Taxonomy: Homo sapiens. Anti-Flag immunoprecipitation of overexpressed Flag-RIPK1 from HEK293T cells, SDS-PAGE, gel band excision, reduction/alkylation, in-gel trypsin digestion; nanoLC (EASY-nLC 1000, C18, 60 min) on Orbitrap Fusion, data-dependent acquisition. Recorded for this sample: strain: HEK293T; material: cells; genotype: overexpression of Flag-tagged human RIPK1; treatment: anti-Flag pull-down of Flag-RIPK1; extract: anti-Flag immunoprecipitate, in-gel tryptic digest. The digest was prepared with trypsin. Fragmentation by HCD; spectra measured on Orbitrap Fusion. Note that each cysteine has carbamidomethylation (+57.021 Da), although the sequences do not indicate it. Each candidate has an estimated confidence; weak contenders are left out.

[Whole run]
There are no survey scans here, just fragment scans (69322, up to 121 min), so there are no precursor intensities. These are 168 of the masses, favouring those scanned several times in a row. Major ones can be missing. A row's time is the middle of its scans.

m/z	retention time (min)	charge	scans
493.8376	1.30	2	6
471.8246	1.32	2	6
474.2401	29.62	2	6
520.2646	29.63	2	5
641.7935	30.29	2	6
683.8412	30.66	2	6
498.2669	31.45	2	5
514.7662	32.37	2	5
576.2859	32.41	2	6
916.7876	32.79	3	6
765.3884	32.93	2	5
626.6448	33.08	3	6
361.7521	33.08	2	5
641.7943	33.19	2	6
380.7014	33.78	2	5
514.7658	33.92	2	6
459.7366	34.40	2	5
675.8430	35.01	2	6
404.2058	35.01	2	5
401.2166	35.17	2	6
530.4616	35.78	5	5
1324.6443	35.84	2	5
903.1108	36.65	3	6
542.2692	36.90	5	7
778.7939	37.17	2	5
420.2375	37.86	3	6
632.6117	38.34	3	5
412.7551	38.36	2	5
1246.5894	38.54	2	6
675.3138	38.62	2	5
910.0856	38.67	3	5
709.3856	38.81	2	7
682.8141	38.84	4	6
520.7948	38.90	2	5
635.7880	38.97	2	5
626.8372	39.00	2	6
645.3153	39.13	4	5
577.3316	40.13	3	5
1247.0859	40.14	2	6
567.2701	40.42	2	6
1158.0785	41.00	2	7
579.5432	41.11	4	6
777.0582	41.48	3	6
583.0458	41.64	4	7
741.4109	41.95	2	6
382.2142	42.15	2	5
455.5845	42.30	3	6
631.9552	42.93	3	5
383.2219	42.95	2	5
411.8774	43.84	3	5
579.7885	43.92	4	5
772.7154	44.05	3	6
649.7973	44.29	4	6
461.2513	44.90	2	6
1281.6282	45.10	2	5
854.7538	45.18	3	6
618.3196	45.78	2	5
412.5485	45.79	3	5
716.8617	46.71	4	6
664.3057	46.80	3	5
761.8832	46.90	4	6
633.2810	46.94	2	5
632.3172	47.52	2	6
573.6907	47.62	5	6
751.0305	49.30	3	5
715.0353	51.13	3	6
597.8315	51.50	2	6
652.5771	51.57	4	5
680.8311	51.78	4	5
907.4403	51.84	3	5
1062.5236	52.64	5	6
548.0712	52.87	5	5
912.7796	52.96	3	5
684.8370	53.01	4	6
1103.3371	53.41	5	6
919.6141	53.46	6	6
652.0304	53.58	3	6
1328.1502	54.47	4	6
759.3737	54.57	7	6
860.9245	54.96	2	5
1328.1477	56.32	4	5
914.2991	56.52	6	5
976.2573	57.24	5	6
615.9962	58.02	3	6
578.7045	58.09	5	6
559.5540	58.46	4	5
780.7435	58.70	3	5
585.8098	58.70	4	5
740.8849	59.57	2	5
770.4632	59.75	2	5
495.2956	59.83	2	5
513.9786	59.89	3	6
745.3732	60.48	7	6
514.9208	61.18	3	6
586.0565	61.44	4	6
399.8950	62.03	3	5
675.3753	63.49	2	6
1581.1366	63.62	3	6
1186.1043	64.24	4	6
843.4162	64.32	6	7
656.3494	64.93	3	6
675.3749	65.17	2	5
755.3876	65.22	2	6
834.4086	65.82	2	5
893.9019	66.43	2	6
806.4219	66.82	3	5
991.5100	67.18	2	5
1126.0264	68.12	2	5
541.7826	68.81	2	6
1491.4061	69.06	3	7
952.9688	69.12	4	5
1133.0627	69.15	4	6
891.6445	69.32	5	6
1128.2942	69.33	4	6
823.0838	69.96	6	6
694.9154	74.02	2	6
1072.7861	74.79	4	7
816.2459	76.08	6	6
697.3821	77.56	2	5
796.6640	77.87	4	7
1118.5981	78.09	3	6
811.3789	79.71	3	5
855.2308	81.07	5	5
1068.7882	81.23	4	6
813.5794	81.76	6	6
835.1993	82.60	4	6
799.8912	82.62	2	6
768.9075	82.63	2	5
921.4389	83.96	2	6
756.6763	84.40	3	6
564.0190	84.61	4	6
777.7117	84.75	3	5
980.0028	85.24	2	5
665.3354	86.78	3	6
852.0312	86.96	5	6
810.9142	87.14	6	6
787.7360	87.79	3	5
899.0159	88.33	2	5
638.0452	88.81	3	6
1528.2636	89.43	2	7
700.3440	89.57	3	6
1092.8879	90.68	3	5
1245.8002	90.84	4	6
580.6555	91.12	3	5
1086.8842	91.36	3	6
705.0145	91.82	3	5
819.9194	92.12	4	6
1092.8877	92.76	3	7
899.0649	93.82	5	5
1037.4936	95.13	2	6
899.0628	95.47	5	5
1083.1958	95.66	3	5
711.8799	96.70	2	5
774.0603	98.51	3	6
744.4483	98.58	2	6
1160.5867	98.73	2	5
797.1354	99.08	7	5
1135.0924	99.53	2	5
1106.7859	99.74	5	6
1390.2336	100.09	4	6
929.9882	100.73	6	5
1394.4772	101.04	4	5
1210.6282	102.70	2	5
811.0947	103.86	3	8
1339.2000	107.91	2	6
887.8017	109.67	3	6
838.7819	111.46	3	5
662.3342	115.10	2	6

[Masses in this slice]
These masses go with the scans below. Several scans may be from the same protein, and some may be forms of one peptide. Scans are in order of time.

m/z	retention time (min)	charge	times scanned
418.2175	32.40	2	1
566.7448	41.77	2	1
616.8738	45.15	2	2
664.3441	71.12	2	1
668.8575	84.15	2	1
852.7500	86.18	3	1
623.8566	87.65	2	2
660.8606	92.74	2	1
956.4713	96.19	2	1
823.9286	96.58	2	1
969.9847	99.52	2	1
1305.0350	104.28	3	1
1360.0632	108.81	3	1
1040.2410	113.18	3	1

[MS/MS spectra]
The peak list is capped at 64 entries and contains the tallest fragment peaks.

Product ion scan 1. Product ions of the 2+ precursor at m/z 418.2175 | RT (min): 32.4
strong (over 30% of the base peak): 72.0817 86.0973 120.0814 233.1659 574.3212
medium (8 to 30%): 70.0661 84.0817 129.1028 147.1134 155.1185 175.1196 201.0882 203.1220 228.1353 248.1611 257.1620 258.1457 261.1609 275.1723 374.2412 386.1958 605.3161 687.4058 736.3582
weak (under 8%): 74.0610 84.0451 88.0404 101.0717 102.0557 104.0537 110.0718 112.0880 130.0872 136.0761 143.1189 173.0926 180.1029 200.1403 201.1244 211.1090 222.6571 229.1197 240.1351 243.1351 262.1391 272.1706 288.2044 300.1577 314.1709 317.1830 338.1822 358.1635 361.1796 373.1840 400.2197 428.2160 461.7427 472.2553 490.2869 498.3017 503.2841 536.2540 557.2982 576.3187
Peak identities: 147.1134 = y1 +K | 248.1611 = y2 +T | 490.2869 = y4 +LE | 605.3161 = y5 +D | 736.3582 = y6 +M | 129.1028 = y1-H2O | 130.0872 = y1-NH3 | 203.1220 = a2 | 358.1635 = internal DLE | 72.0817 = Imm-V | 74.0610 = Imm-T | 84.0451 = Imm-E-H2O | 84.0817 = Imm-K-NH3 | 86.0973 = Imm-L/I | 88.0404 = Imm-D | 102.0557 = Imm-E | 104.0537 = Imm-M
Call: VMDLETK, 98%

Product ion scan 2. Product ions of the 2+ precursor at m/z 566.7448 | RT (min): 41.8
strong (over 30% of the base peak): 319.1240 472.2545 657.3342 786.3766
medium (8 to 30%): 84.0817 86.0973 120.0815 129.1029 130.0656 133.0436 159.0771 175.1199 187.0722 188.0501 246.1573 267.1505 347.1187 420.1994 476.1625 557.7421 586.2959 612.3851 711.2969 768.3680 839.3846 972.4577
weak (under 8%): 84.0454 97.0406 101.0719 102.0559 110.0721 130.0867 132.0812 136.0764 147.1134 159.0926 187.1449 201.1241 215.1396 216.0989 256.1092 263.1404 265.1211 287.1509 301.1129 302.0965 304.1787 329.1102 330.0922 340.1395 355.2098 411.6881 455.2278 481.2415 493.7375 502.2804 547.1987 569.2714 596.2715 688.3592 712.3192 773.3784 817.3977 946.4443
Peak identities: 175.1199 = y1 +R | 472.2545 = y4 +PAE | 786.3766 = y7 +AQD | 972.4577 = y8 +W | 347.1187 = b2 +CW | 455.2278 = y4-NH3 | 569.2714 = y5-H2O | 768.3680 = y7-H2O | 329.1102 = b2-H2O | 133.0436 = a1 | 319.1240 = a2 | 557.7421 = precursor-H2O^2 | 84.0454 = Imm-E-H2O | 101.0719 = Imm-Q | 102.0559 = Imm-E | 159.0926 = Imm-W
Call: CWAQDPAER, 95%

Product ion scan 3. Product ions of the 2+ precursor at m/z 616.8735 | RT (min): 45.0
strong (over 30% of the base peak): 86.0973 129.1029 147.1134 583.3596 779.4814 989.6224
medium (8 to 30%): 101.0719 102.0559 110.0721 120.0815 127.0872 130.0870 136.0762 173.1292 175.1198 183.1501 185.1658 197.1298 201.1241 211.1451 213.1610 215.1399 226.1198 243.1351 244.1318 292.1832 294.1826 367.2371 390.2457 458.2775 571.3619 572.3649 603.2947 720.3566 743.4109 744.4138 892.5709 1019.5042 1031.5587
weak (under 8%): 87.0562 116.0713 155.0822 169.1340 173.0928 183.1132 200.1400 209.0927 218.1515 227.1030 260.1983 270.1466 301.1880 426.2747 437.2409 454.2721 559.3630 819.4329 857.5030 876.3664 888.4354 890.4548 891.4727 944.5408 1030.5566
Peak identities: 175.1198 = y1 +R | 583.3596 = y5 | 292.1832 = y5^2 | 779.4814 = y7 +PV | 390.2457 = y7^2 | 892.5709 = y8 +L | 989.6224 = y9 +P | 559.3630 = y10^2 +K | 244.1318 = b2 +DK | 454.2721 = b4 +PL | 226.1198 = b2-H2O | 227.1030 = b2-NH3 | 437.2409 = b4-NH3 | 426.2747 = a4 | 294.1826 = internal PVP | 86.0973 = Imm-L/I
Call: DKPLPVPPTLR, 99%

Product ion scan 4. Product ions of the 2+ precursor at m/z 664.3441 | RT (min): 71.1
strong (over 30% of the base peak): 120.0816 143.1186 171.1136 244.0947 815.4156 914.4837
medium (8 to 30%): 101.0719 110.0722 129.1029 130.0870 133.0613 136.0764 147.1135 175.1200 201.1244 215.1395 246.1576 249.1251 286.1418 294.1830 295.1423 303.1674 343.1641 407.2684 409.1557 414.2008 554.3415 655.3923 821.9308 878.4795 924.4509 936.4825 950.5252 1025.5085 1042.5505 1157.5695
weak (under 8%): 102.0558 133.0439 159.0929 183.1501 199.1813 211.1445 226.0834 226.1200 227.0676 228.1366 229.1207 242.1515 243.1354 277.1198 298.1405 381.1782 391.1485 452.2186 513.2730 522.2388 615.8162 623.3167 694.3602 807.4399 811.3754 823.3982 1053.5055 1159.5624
Peak identities: 147.1135 = y1 +K | 294.1830 = y2 +F | 407.2684 = y3 +L | 554.3415 = y4 +F | 655.3923 = y5 +T | 815.4156 = y6 +C | 914.4837 = y7 +V | 1042.5505 = y8 +Q | 1157.5695 = y9 +D | 171.1136 = b2 +AV | 286.1418 = b3 +D | 414.2008 = b4 +Q | 513.2730 = b5 +V | 129.1029 = y1-H2O | 130.0870 = y1-NH3 | 1025.5085 = y8-NH3 | 143.1186 = a2 | 228.1366 = internal QV | 244.0947 = internal DQ | 249.1251 = internal TF | 343.1641 = internal VDQ | 391.1485 = internal CTF-H2O | 409.1557 = internal CTF | 522.2388 = internal CTFL | 101.0719 = Imm-Q | 120.0816 = Imm-F | 133.0439 = Imm-C(cam)
Call: AVDQVCTFLFK, 99%

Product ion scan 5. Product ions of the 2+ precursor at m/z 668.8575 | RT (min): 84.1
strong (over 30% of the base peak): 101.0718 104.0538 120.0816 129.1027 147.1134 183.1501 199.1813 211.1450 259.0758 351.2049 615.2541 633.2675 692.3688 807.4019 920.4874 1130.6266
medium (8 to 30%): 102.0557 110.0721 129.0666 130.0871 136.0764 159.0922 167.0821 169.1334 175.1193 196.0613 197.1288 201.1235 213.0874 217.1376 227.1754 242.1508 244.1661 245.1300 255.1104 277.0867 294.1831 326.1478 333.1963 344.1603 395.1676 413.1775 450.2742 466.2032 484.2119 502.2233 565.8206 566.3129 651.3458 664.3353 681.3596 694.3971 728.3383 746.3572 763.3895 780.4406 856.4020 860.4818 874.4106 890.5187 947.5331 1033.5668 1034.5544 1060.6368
Peak identities: 147.1134 = y1 +K | 333.1963 = y2 +W | 694.3971 = y5 +TFI | 890.5187 = y7 +PV | 947.5331 = y8 +G | 1060.6368 = y9 +L | 277.0867 = b2 +EM[Oxidation] | 129.1027 = y1-H2O | 130.0871 = y1-NH3 | 213.0874 = b2-CH4SO | 259.0758 = b2-H2O | 102.0557 = a1 | 104.0538 = Imm-M | 120.0816 = Imm-F | 159.0922 = Imm-W
Call: EM[Oxidation]LGPVTFIWK, 99%
Likely co-fragmented peptide: AGGSASAMLQPLLDNQVGFK, charge 3, m/z 668.68; its peaks: 129.0666 = b2 | 294.1831 = y2 | 344.1603 = b5 | 351.2049 = y3 | 450.2742 = y4 | 633.2675 = b8 | 746.3572 = b9 | 807.4019 = y7 | 874.4106 = b10 | 920.4874 = y8 | 1033.5668 = y9 | 1130.6266 = y10

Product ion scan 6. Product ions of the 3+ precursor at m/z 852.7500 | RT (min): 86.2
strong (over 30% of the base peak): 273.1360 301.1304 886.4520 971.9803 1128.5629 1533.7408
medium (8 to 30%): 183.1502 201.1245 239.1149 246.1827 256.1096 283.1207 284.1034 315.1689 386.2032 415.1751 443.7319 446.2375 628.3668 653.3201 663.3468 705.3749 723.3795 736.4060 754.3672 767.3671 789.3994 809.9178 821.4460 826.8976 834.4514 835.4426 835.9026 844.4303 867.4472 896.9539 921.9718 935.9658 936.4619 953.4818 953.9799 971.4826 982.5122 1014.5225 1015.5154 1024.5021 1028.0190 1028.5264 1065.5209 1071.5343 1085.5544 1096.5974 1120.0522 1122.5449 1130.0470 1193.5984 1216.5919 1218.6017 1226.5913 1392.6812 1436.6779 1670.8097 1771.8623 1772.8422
Peak identities: 246.1827 = y2 +VK | 653.3201 = y5 +YDE | 754.3672 = y6 +T | 867.4472 = y7 +L | 1014.5225 = y8 +F | 1085.5544 = y9 +A | 1216.5919 = y10 +M | 1436.6779 = y12 +GY | 1533.7408 = y13 +P | 767.3671 = y13^2 | 1670.8097 = y14 +H | 835.9026 = y14^2 | 1771.8623 = y15 +T | 935.9658 = y16^2 +V | 971.4826 = y17^2 +A | 1028.0190 = y18^2 +L | 1071.5343 = y19^2 +S | 1128.5629 = y20^2 +N | 301.1304 = b2 +NW | 415.1751 = b3 +N | 886.4520 = b8 | 826.8976 = y14-H2O^2 | 1120.0522 = y20-NH3^2 | 283.1207 = b2-H2O | 284.1034 = b2-NH3 | 273.1360 = a2 | 201.1245 = internal SL | 239.1149 = internal TH | 315.1689 = internal NSL | 386.2032 = internal NSLA | 936.4619 = y16^2+i | 971.9803 = y17^2+i | 1028.5264 = y18^2+i
Call: NWNSLAVTHPGYMAFLTYDEVK, 99%

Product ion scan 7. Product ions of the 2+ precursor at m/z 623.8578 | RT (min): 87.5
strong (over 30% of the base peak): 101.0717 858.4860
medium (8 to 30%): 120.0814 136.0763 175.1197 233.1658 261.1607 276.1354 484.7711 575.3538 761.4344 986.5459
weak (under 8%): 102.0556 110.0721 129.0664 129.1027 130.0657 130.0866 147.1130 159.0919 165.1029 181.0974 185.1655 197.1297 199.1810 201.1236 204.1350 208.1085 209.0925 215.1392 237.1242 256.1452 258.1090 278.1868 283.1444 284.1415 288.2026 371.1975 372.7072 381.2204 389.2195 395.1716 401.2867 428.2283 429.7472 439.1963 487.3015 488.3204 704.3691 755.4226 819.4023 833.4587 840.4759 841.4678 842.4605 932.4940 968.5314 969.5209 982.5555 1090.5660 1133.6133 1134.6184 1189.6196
Peak identities: 175.1197 = y1 +R | 288.2026 = y2 +L | 401.2867 = y3 +L | 488.3204 = y4 +S | 575.3538 = y5 +S | 761.4344 = y6 +W | 381.2204 = y6^2 | 858.4860 = y7 +P | 429.7472 = y7^2 | 986.5459 = y8 +Q | 1133.6133 = y9 +F | 261.1607 = b2 +LF | 389.2195 = b3 +Q | 372.7072 = y6-NH3^2 | 840.4759 = y7-H2O | 841.4678 = y7-NH3 | 968.5314 = y8-H2O | 969.5209 = y8-NH3 | 484.7711 = y8-H2O^2 | 233.1658 = a2 | 201.1236 = internal SL | 256.1452 = internal PW-CO | 276.1354 = internal FQ | 284.1415 = internal PW | 101.0717 = Imm-Q | 120.0814 = Imm-F | 159.0919 = Imm-W | 1134.6184 = y9+i
Call: LFQPWSSLLR, 99%

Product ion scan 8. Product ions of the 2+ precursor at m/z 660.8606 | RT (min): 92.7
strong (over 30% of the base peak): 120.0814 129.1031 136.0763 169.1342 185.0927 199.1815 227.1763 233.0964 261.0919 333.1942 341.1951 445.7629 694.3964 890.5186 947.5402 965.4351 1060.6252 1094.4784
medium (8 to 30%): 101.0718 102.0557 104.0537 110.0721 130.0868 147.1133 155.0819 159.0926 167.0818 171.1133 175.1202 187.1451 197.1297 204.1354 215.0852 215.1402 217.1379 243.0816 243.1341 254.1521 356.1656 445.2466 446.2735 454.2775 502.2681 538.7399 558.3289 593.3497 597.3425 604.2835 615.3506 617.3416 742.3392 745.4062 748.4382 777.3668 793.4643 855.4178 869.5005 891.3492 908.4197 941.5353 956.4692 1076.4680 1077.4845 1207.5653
Compared with scan 5, the neutral mass is about 15.99 Da lighter. The peaks in common include that scan's y1, y2, y5, y7, y8 and y9. Moved by the same mass: that scan's b2 to 261.0919.
Peak identities: 147.1133 = y1 +K | 333.1942 = y2 +W | 593.3497 = y4 +FI | 694.3964 = y5 +T | 793.4643 = y6 +V | 890.5186 = y7 +P | 445.7629 = y7^2 | 947.5402 = y8 +G | 1060.6252 = y9 +L | 261.0919 = b2 +EM | 129.1031 = y1-H2O | 130.0868 = y1-NH3 | 243.0816 = b2-H2O | 356.1656 = b3-H2O | 102.0557 = a1 | 233.0964 = a2 | 155.0819 = internal GP | 169.1342 = internal PV-CO | 171.1133 = internal LG | 197.1297 = internal PV | 254.1521 = internal GPV | 445.2466 = internal PVTF | 558.3289 = internal PVTFI | 104.0537 = Imm-M | 120.0814 = Imm-F | 159.0926 = Imm-W
Call: EMLGPVTFIWK, 99%

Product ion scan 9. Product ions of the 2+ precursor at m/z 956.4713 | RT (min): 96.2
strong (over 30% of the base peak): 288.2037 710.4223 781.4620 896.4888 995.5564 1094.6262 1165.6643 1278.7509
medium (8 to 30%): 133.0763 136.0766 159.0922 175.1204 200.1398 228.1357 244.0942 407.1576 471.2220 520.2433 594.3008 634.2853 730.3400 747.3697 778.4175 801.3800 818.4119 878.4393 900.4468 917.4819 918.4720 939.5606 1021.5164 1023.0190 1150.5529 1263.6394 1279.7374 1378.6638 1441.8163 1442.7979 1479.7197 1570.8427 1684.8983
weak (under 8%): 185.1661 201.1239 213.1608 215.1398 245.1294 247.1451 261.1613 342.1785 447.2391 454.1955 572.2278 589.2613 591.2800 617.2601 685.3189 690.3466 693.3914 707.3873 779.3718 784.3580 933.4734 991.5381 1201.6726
Peak identities: 175.1204 = y1 +R | 447.2391 = y4 +SAN | 594.3008 = y5 +F | 707.3873 = y6 +I | 778.4175 = y7 +A | 1021.5164 = y9 +NE | 1150.5529 = y10 +E | 1263.6394 = y11 +L | 1378.6638 = y12 +D | 1479.7197 = y13 +T | 247.1451 = b2 +VF | 159.0922 = Imm-W
Call: VFWTDLENEAIFSANR, 90%
Likely co-fragmented peptide: NINEYLAVVDAPPLDLR, charge 2, m/z 956.52; its peaks: 228.1357 = b2 | 288.2037 = y2 | 342.1785 = b3 | 471.2220 = b4 | 634.2853 = b5 | 710.4223 = y6 | 747.3697 = b6 | 781.4620 = y7 | 818.4119 = b7 | 896.4888 = y8 | 917.4819 = b8 | 995.5564 = y9 | 1094.6262 = y10 | 1165.6643 = y11 | 1278.7509 = y12 | 1441.8163 = y13 | 1684.8983 = y15

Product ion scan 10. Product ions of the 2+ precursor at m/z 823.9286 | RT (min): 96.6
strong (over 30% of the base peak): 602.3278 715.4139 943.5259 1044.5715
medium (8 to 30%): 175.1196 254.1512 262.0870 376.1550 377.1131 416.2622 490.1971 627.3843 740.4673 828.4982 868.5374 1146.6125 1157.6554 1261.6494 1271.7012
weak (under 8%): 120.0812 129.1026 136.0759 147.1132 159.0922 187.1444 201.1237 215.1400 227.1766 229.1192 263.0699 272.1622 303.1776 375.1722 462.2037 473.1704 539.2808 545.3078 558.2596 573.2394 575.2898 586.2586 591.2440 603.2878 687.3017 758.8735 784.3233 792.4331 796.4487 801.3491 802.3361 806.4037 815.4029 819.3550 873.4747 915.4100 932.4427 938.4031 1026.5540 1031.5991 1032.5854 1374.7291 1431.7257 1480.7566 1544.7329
Peak identities: 175.1196 = y1 +R | 303.1776 = y2 +Q | 416.2622 = y3 +L | 545.3078 = y4 +E | 602.3278 = y5 +G | 715.4139 = y6 +L | 828.4982 = y7 +L | 943.5259 = y8 +D | 1044.5715 = y9 +T | 1157.6554 = y10 +L | 1271.7012 = y11 +N | 229.1192 = b2 +ID | 376.1550 = b3 +M[Oxidation] | 490.1971 = b4 +N | 603.2878 = b5 +L | 819.3550 = b7 +TD | 932.4427 = b8 +L | 1026.5540 = y9-H2O | 758.8735 = y13-NH3^2 | 473.1704 = b4-NH3 | 539.2808 = b5-CH4SO | 586.2586 = b5-NH3 | 687.3017 = b6-NH3 | 801.3491 = b7-H2O | 802.3361 = b7-NH3 | 915.4100 = b8-NH3 | 201.1237 = a2 | 462.2037 = a4 | 575.2898 = a5 | 187.1444 = internal LT-CO | 215.1400 = internal LT | 227.1766 = internal LL | 262.0870 = internal M[Oxidation]N | 263.0699 = internal DM[Oxidation] | 375.1722 = internal M[Oxidation]NL | 377.1131 = internal DM[Oxidation]N
Call: IDM[Oxidation]NLTDLLGELQR, 99%
Likely co-fragmented peptide: ASLLDDYQLPEILR, charge 2, m/z 823.45; its peaks: 272.1622 = b3 | 627.3843 = y5 | 740.4673 = y6 | 1031.5991 = y8 | 1146.6125 = y9 | 1261.6494 = y10 | 1374.7291 = y11

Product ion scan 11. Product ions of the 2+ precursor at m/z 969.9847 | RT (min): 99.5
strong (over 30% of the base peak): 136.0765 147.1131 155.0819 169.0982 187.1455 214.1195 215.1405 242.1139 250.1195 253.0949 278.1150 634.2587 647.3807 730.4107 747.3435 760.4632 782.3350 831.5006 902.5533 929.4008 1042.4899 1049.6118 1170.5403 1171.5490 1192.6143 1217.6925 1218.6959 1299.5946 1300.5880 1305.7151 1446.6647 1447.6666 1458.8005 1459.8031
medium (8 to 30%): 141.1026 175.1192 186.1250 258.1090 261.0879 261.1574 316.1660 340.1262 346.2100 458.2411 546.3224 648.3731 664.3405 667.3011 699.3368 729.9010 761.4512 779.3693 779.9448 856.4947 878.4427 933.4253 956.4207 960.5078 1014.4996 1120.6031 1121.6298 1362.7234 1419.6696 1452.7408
Peak identities: 147.1131 = y1 +K | 1192.6143 = y10 | 1305.7151 = y11 +I | 1452.7408 = y12 +F | 253.0949 = b2 +DH | 340.1262 = b3 +S | 634.2587 = b5 +FF | 747.3435 = b6 +I | 136.0765 = Imm-Y
Call: DHSFFIPDIEYLSDIK, 90%
Likely co-fragmented peptide: TLEEGHDFIQEFPGSPAFAALTSIAQK, charge 3, m/z 968.82; its peaks: 215.1405 = b2 | 346.2100 = y3 | 546.3224 = y5 | 760.4632 = y7 | 782.3350 = b7 | 831.5006 = y8 | 929.4008 = b8 | 1042.4899 = b9 | 1170.5403 = b10 | 1217.6925 = y12 | 1299.5946 = b11 | 1446.6647 = b12 | 1458.8005 = y15

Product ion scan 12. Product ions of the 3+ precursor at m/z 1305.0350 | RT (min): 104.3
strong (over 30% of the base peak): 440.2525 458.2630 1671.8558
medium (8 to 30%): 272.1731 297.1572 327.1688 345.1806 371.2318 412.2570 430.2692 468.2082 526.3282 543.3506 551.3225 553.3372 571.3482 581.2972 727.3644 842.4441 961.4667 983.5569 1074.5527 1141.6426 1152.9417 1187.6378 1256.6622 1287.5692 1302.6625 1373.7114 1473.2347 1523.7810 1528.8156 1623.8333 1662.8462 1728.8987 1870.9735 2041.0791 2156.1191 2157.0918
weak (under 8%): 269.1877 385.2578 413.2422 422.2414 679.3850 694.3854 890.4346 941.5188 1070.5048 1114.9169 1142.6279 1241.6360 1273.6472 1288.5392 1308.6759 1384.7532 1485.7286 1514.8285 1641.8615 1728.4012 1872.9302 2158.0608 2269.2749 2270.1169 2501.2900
Peak identities: 551.3225 = y4 | 679.3850 = y5 +Q | 842.4441 = y6 +Y | 941.5188 = y7 +V | 1141.6426 = y9 +SL | 1256.6622 = y10 +D | 1384.7532 = y11 +K | 1641.8615 = y13 +QE | 1870.9735 = y15 +TQ | 2041.0791 = y17 +AV | 2156.1191 = y18 +D | 1308.6759 = y22^2 | 1523.7810 = y26^2 | 1671.8558 = y29^2 +PAQ | 1728.4012 = y30^2 +L | 345.1806 = b4 | 458.2630 = b5 +L | 571.3482 = b6 +L | 371.2318 = y3-NH3 | 1623.8333 = y13-H2O | 1662.8462 = y29-H2O^2 | 327.1688 = b4-H2O | 440.2525 = b5-H2O | 553.3372 = b6-H2O | 430.2692 = a5 | 543.3506 = a6 | 297.1572 = internal PAQ | 413.2422 = internal ALLD | 1728.8987 = y30^2+i
Call: SLSGLLPAQTSLEYALLDAVTQQEKDSLVYQYLQK, 99%

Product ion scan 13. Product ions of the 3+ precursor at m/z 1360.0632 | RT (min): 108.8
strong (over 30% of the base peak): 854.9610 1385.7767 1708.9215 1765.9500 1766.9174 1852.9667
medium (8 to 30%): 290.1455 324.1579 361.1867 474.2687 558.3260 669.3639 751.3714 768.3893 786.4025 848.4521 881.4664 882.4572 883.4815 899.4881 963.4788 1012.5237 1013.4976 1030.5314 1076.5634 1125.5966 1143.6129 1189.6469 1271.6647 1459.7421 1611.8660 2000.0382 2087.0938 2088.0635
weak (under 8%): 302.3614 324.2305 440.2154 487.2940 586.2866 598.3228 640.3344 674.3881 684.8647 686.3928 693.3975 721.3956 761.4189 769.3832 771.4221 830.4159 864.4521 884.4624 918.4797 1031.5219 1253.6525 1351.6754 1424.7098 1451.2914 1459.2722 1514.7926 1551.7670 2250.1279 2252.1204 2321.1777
Peak identities: 290.1455 = y2 +DR | 361.1867 = y3 +A | 474.2687 = y4 +L | 674.3881 = y6 +SI | 761.4189 = y7 +S | 848.4521 = y8 +S | 963.4788 = y9 +D | 1076.5634 = y10 +L | 1189.6469 = y11 +L | 1385.7767 = y13 +PV | 693.3975 = y13^2 | 1514.7926 = y14 +E | 1611.8660 = y15 +P | 1708.9215 = y16 +P | 854.9610 = y16^2 | 1765.9500 = y17 +G | 883.4815 = y17^2 | 1852.9667 = y18 +S | 2000.0382 = y19 +F | 2087.0938 = y20 +S | 2250.1279 = y21 +Y | 2321.1777 = y22 +A | 586.2866 = b5 | 786.4025 = b7 +SL | 899.4881 = b8 +I | 1030.5314 = b9 +M | 1143.6129 = b10 +I | 1271.6647 = b11 +Q | 684.8647 = y13-NH3^2 | 918.4797 = y18-NH3^2 | 1459.2722 = y27-H2O^2 | 1459.7421 = y27-NH3^2 | 440.2154 = b4-H2O | 768.3893 = b7-H2O | 769.3832 = b7-NH3 | 881.4664 = b8-H2O | 882.4572 = b8-NH3 | 1012.5237 = b9-H2O | 1013.4976 = b9-NH3 | 1125.5966 = b10-H2O | 1253.6525 = b11-H2O | 324.1579 = internal PPE | 324.2305 = internal PIL | 487.2940 = internal PILY | 721.3956 = internal PILYAY
Call: QDLTQSLIMIQPILYAYSFSGPPEPVLLDSSSILADR, 90%

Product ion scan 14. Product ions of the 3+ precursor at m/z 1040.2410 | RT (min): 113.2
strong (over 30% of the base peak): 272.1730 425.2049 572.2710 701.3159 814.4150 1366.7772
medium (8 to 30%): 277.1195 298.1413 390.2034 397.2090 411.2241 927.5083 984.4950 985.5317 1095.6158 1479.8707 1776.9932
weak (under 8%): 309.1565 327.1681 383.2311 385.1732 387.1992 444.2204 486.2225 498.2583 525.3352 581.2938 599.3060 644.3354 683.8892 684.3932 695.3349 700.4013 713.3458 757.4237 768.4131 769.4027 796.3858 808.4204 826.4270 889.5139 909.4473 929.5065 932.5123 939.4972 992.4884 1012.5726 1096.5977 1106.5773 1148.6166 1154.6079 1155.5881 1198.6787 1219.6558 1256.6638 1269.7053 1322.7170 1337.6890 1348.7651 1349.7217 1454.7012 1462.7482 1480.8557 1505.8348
Peak identities: 272.1730 = y2 +PR | 387.1992 = y3 +D | 444.2204 = y4 +G | 644.3354 = y6 +TV | 757.4237 = y7 +L | 1198.6787 = y12 | 1269.7053 = y13 +A | 1366.7772 = y14 +P | 683.8892 = y14^2 | 1479.8707 = y15 +I | 1776.9932 = y18 +PAE | 932.5123 = y19^2 +S | 1096.5977 = y23^2 | 425.2049 = b4 | 572.2710 = b5 +F | 701.3159 = b6 +E | 984.4950 = b9 +LLG | 1154.6079 = b11 +GI | 1348.7651 = y14-H2O | 1349.7217 = y14-NH3 | 796.3858 = b7-H2O | 397.2090 = a4 | 277.1195 = internal FE | 298.1413 = internal PAE | 327.1681 = internal PAGT | 385.1732 = internal SPAE | 390.2034 = internal IFE | 411.2241 = internal PAEI | 684.3932 = y14^2+i
Call: [Gln->pyro-Glu]-QEAIFELLGGITSPAEIPAGTILGLTVGDPR, 90%

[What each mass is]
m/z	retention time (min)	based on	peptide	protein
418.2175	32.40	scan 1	VMDLETK	NHLRC2
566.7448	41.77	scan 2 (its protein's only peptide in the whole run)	CWAQDPAER	NPR2 (rests on one peptide)
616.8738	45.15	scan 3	DKPLPVPPTLR	CBL
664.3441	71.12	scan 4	AVDQVCTFLFK	RNF113A
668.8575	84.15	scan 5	EM[Oxidation]LGPVTFIWK	POP1
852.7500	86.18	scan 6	NWNSLAVTHPGYMAFLTYDEVK	CBL
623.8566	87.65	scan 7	LFQPWSSLLR	CBL
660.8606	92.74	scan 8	EMLGPVTFIWK	POP1
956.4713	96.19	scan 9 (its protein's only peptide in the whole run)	VFWTDLENEAIFSANR	LRP8 (rests on one peptide)
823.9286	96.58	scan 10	IDM[Oxidation]NLTDLLGELQR	SEC23A (or a close relative)
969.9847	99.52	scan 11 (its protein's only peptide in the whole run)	DHSFFIPDIEYLSDIK	ZNF622 (rests on one peptide)
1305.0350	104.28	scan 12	SLSGLLPAQTSLEYALLDAVTQQEKDSLVYQYLQK	NHLRC2
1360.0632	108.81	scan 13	QDLTQSLIMIQPILYAYSFSGPPEPVLLDSSSILADR	SEC23A
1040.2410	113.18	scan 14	[Gln->pyro-Glu]-QEAIFELLGGITSPAEIPAGTILGLTVGDPR	POP1

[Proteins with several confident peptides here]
- Scans 1 and 12: 2 peptides of NHL repeat-containing protein 2 (NHLRC2, Q8NBF2). These scans cover residues 10-44 and 558-564 of its 726 residues.
- Scans 3, 6 and 7: 3 peptides of E3 ubiquitin-protein ligase CBL (CBL, P22681). These scans cover residues 247-278 and 530-540 of its 906 residues.
- Scans 5, 8 and 14: 2 peptides of Ribonucleases P/MRP protein subunit POP1 (POP1, Q99575). These scans cover residues 303-313 and 483-513 of its 1024 residues.
- Scans 10 and 13: 2 peptides of Protein transport protein Sec23A (SEC23A, Q15436). These scans cover residues 236-249 and 610-646 of its 765 residues. 1 of the peptides could also come from a close relative.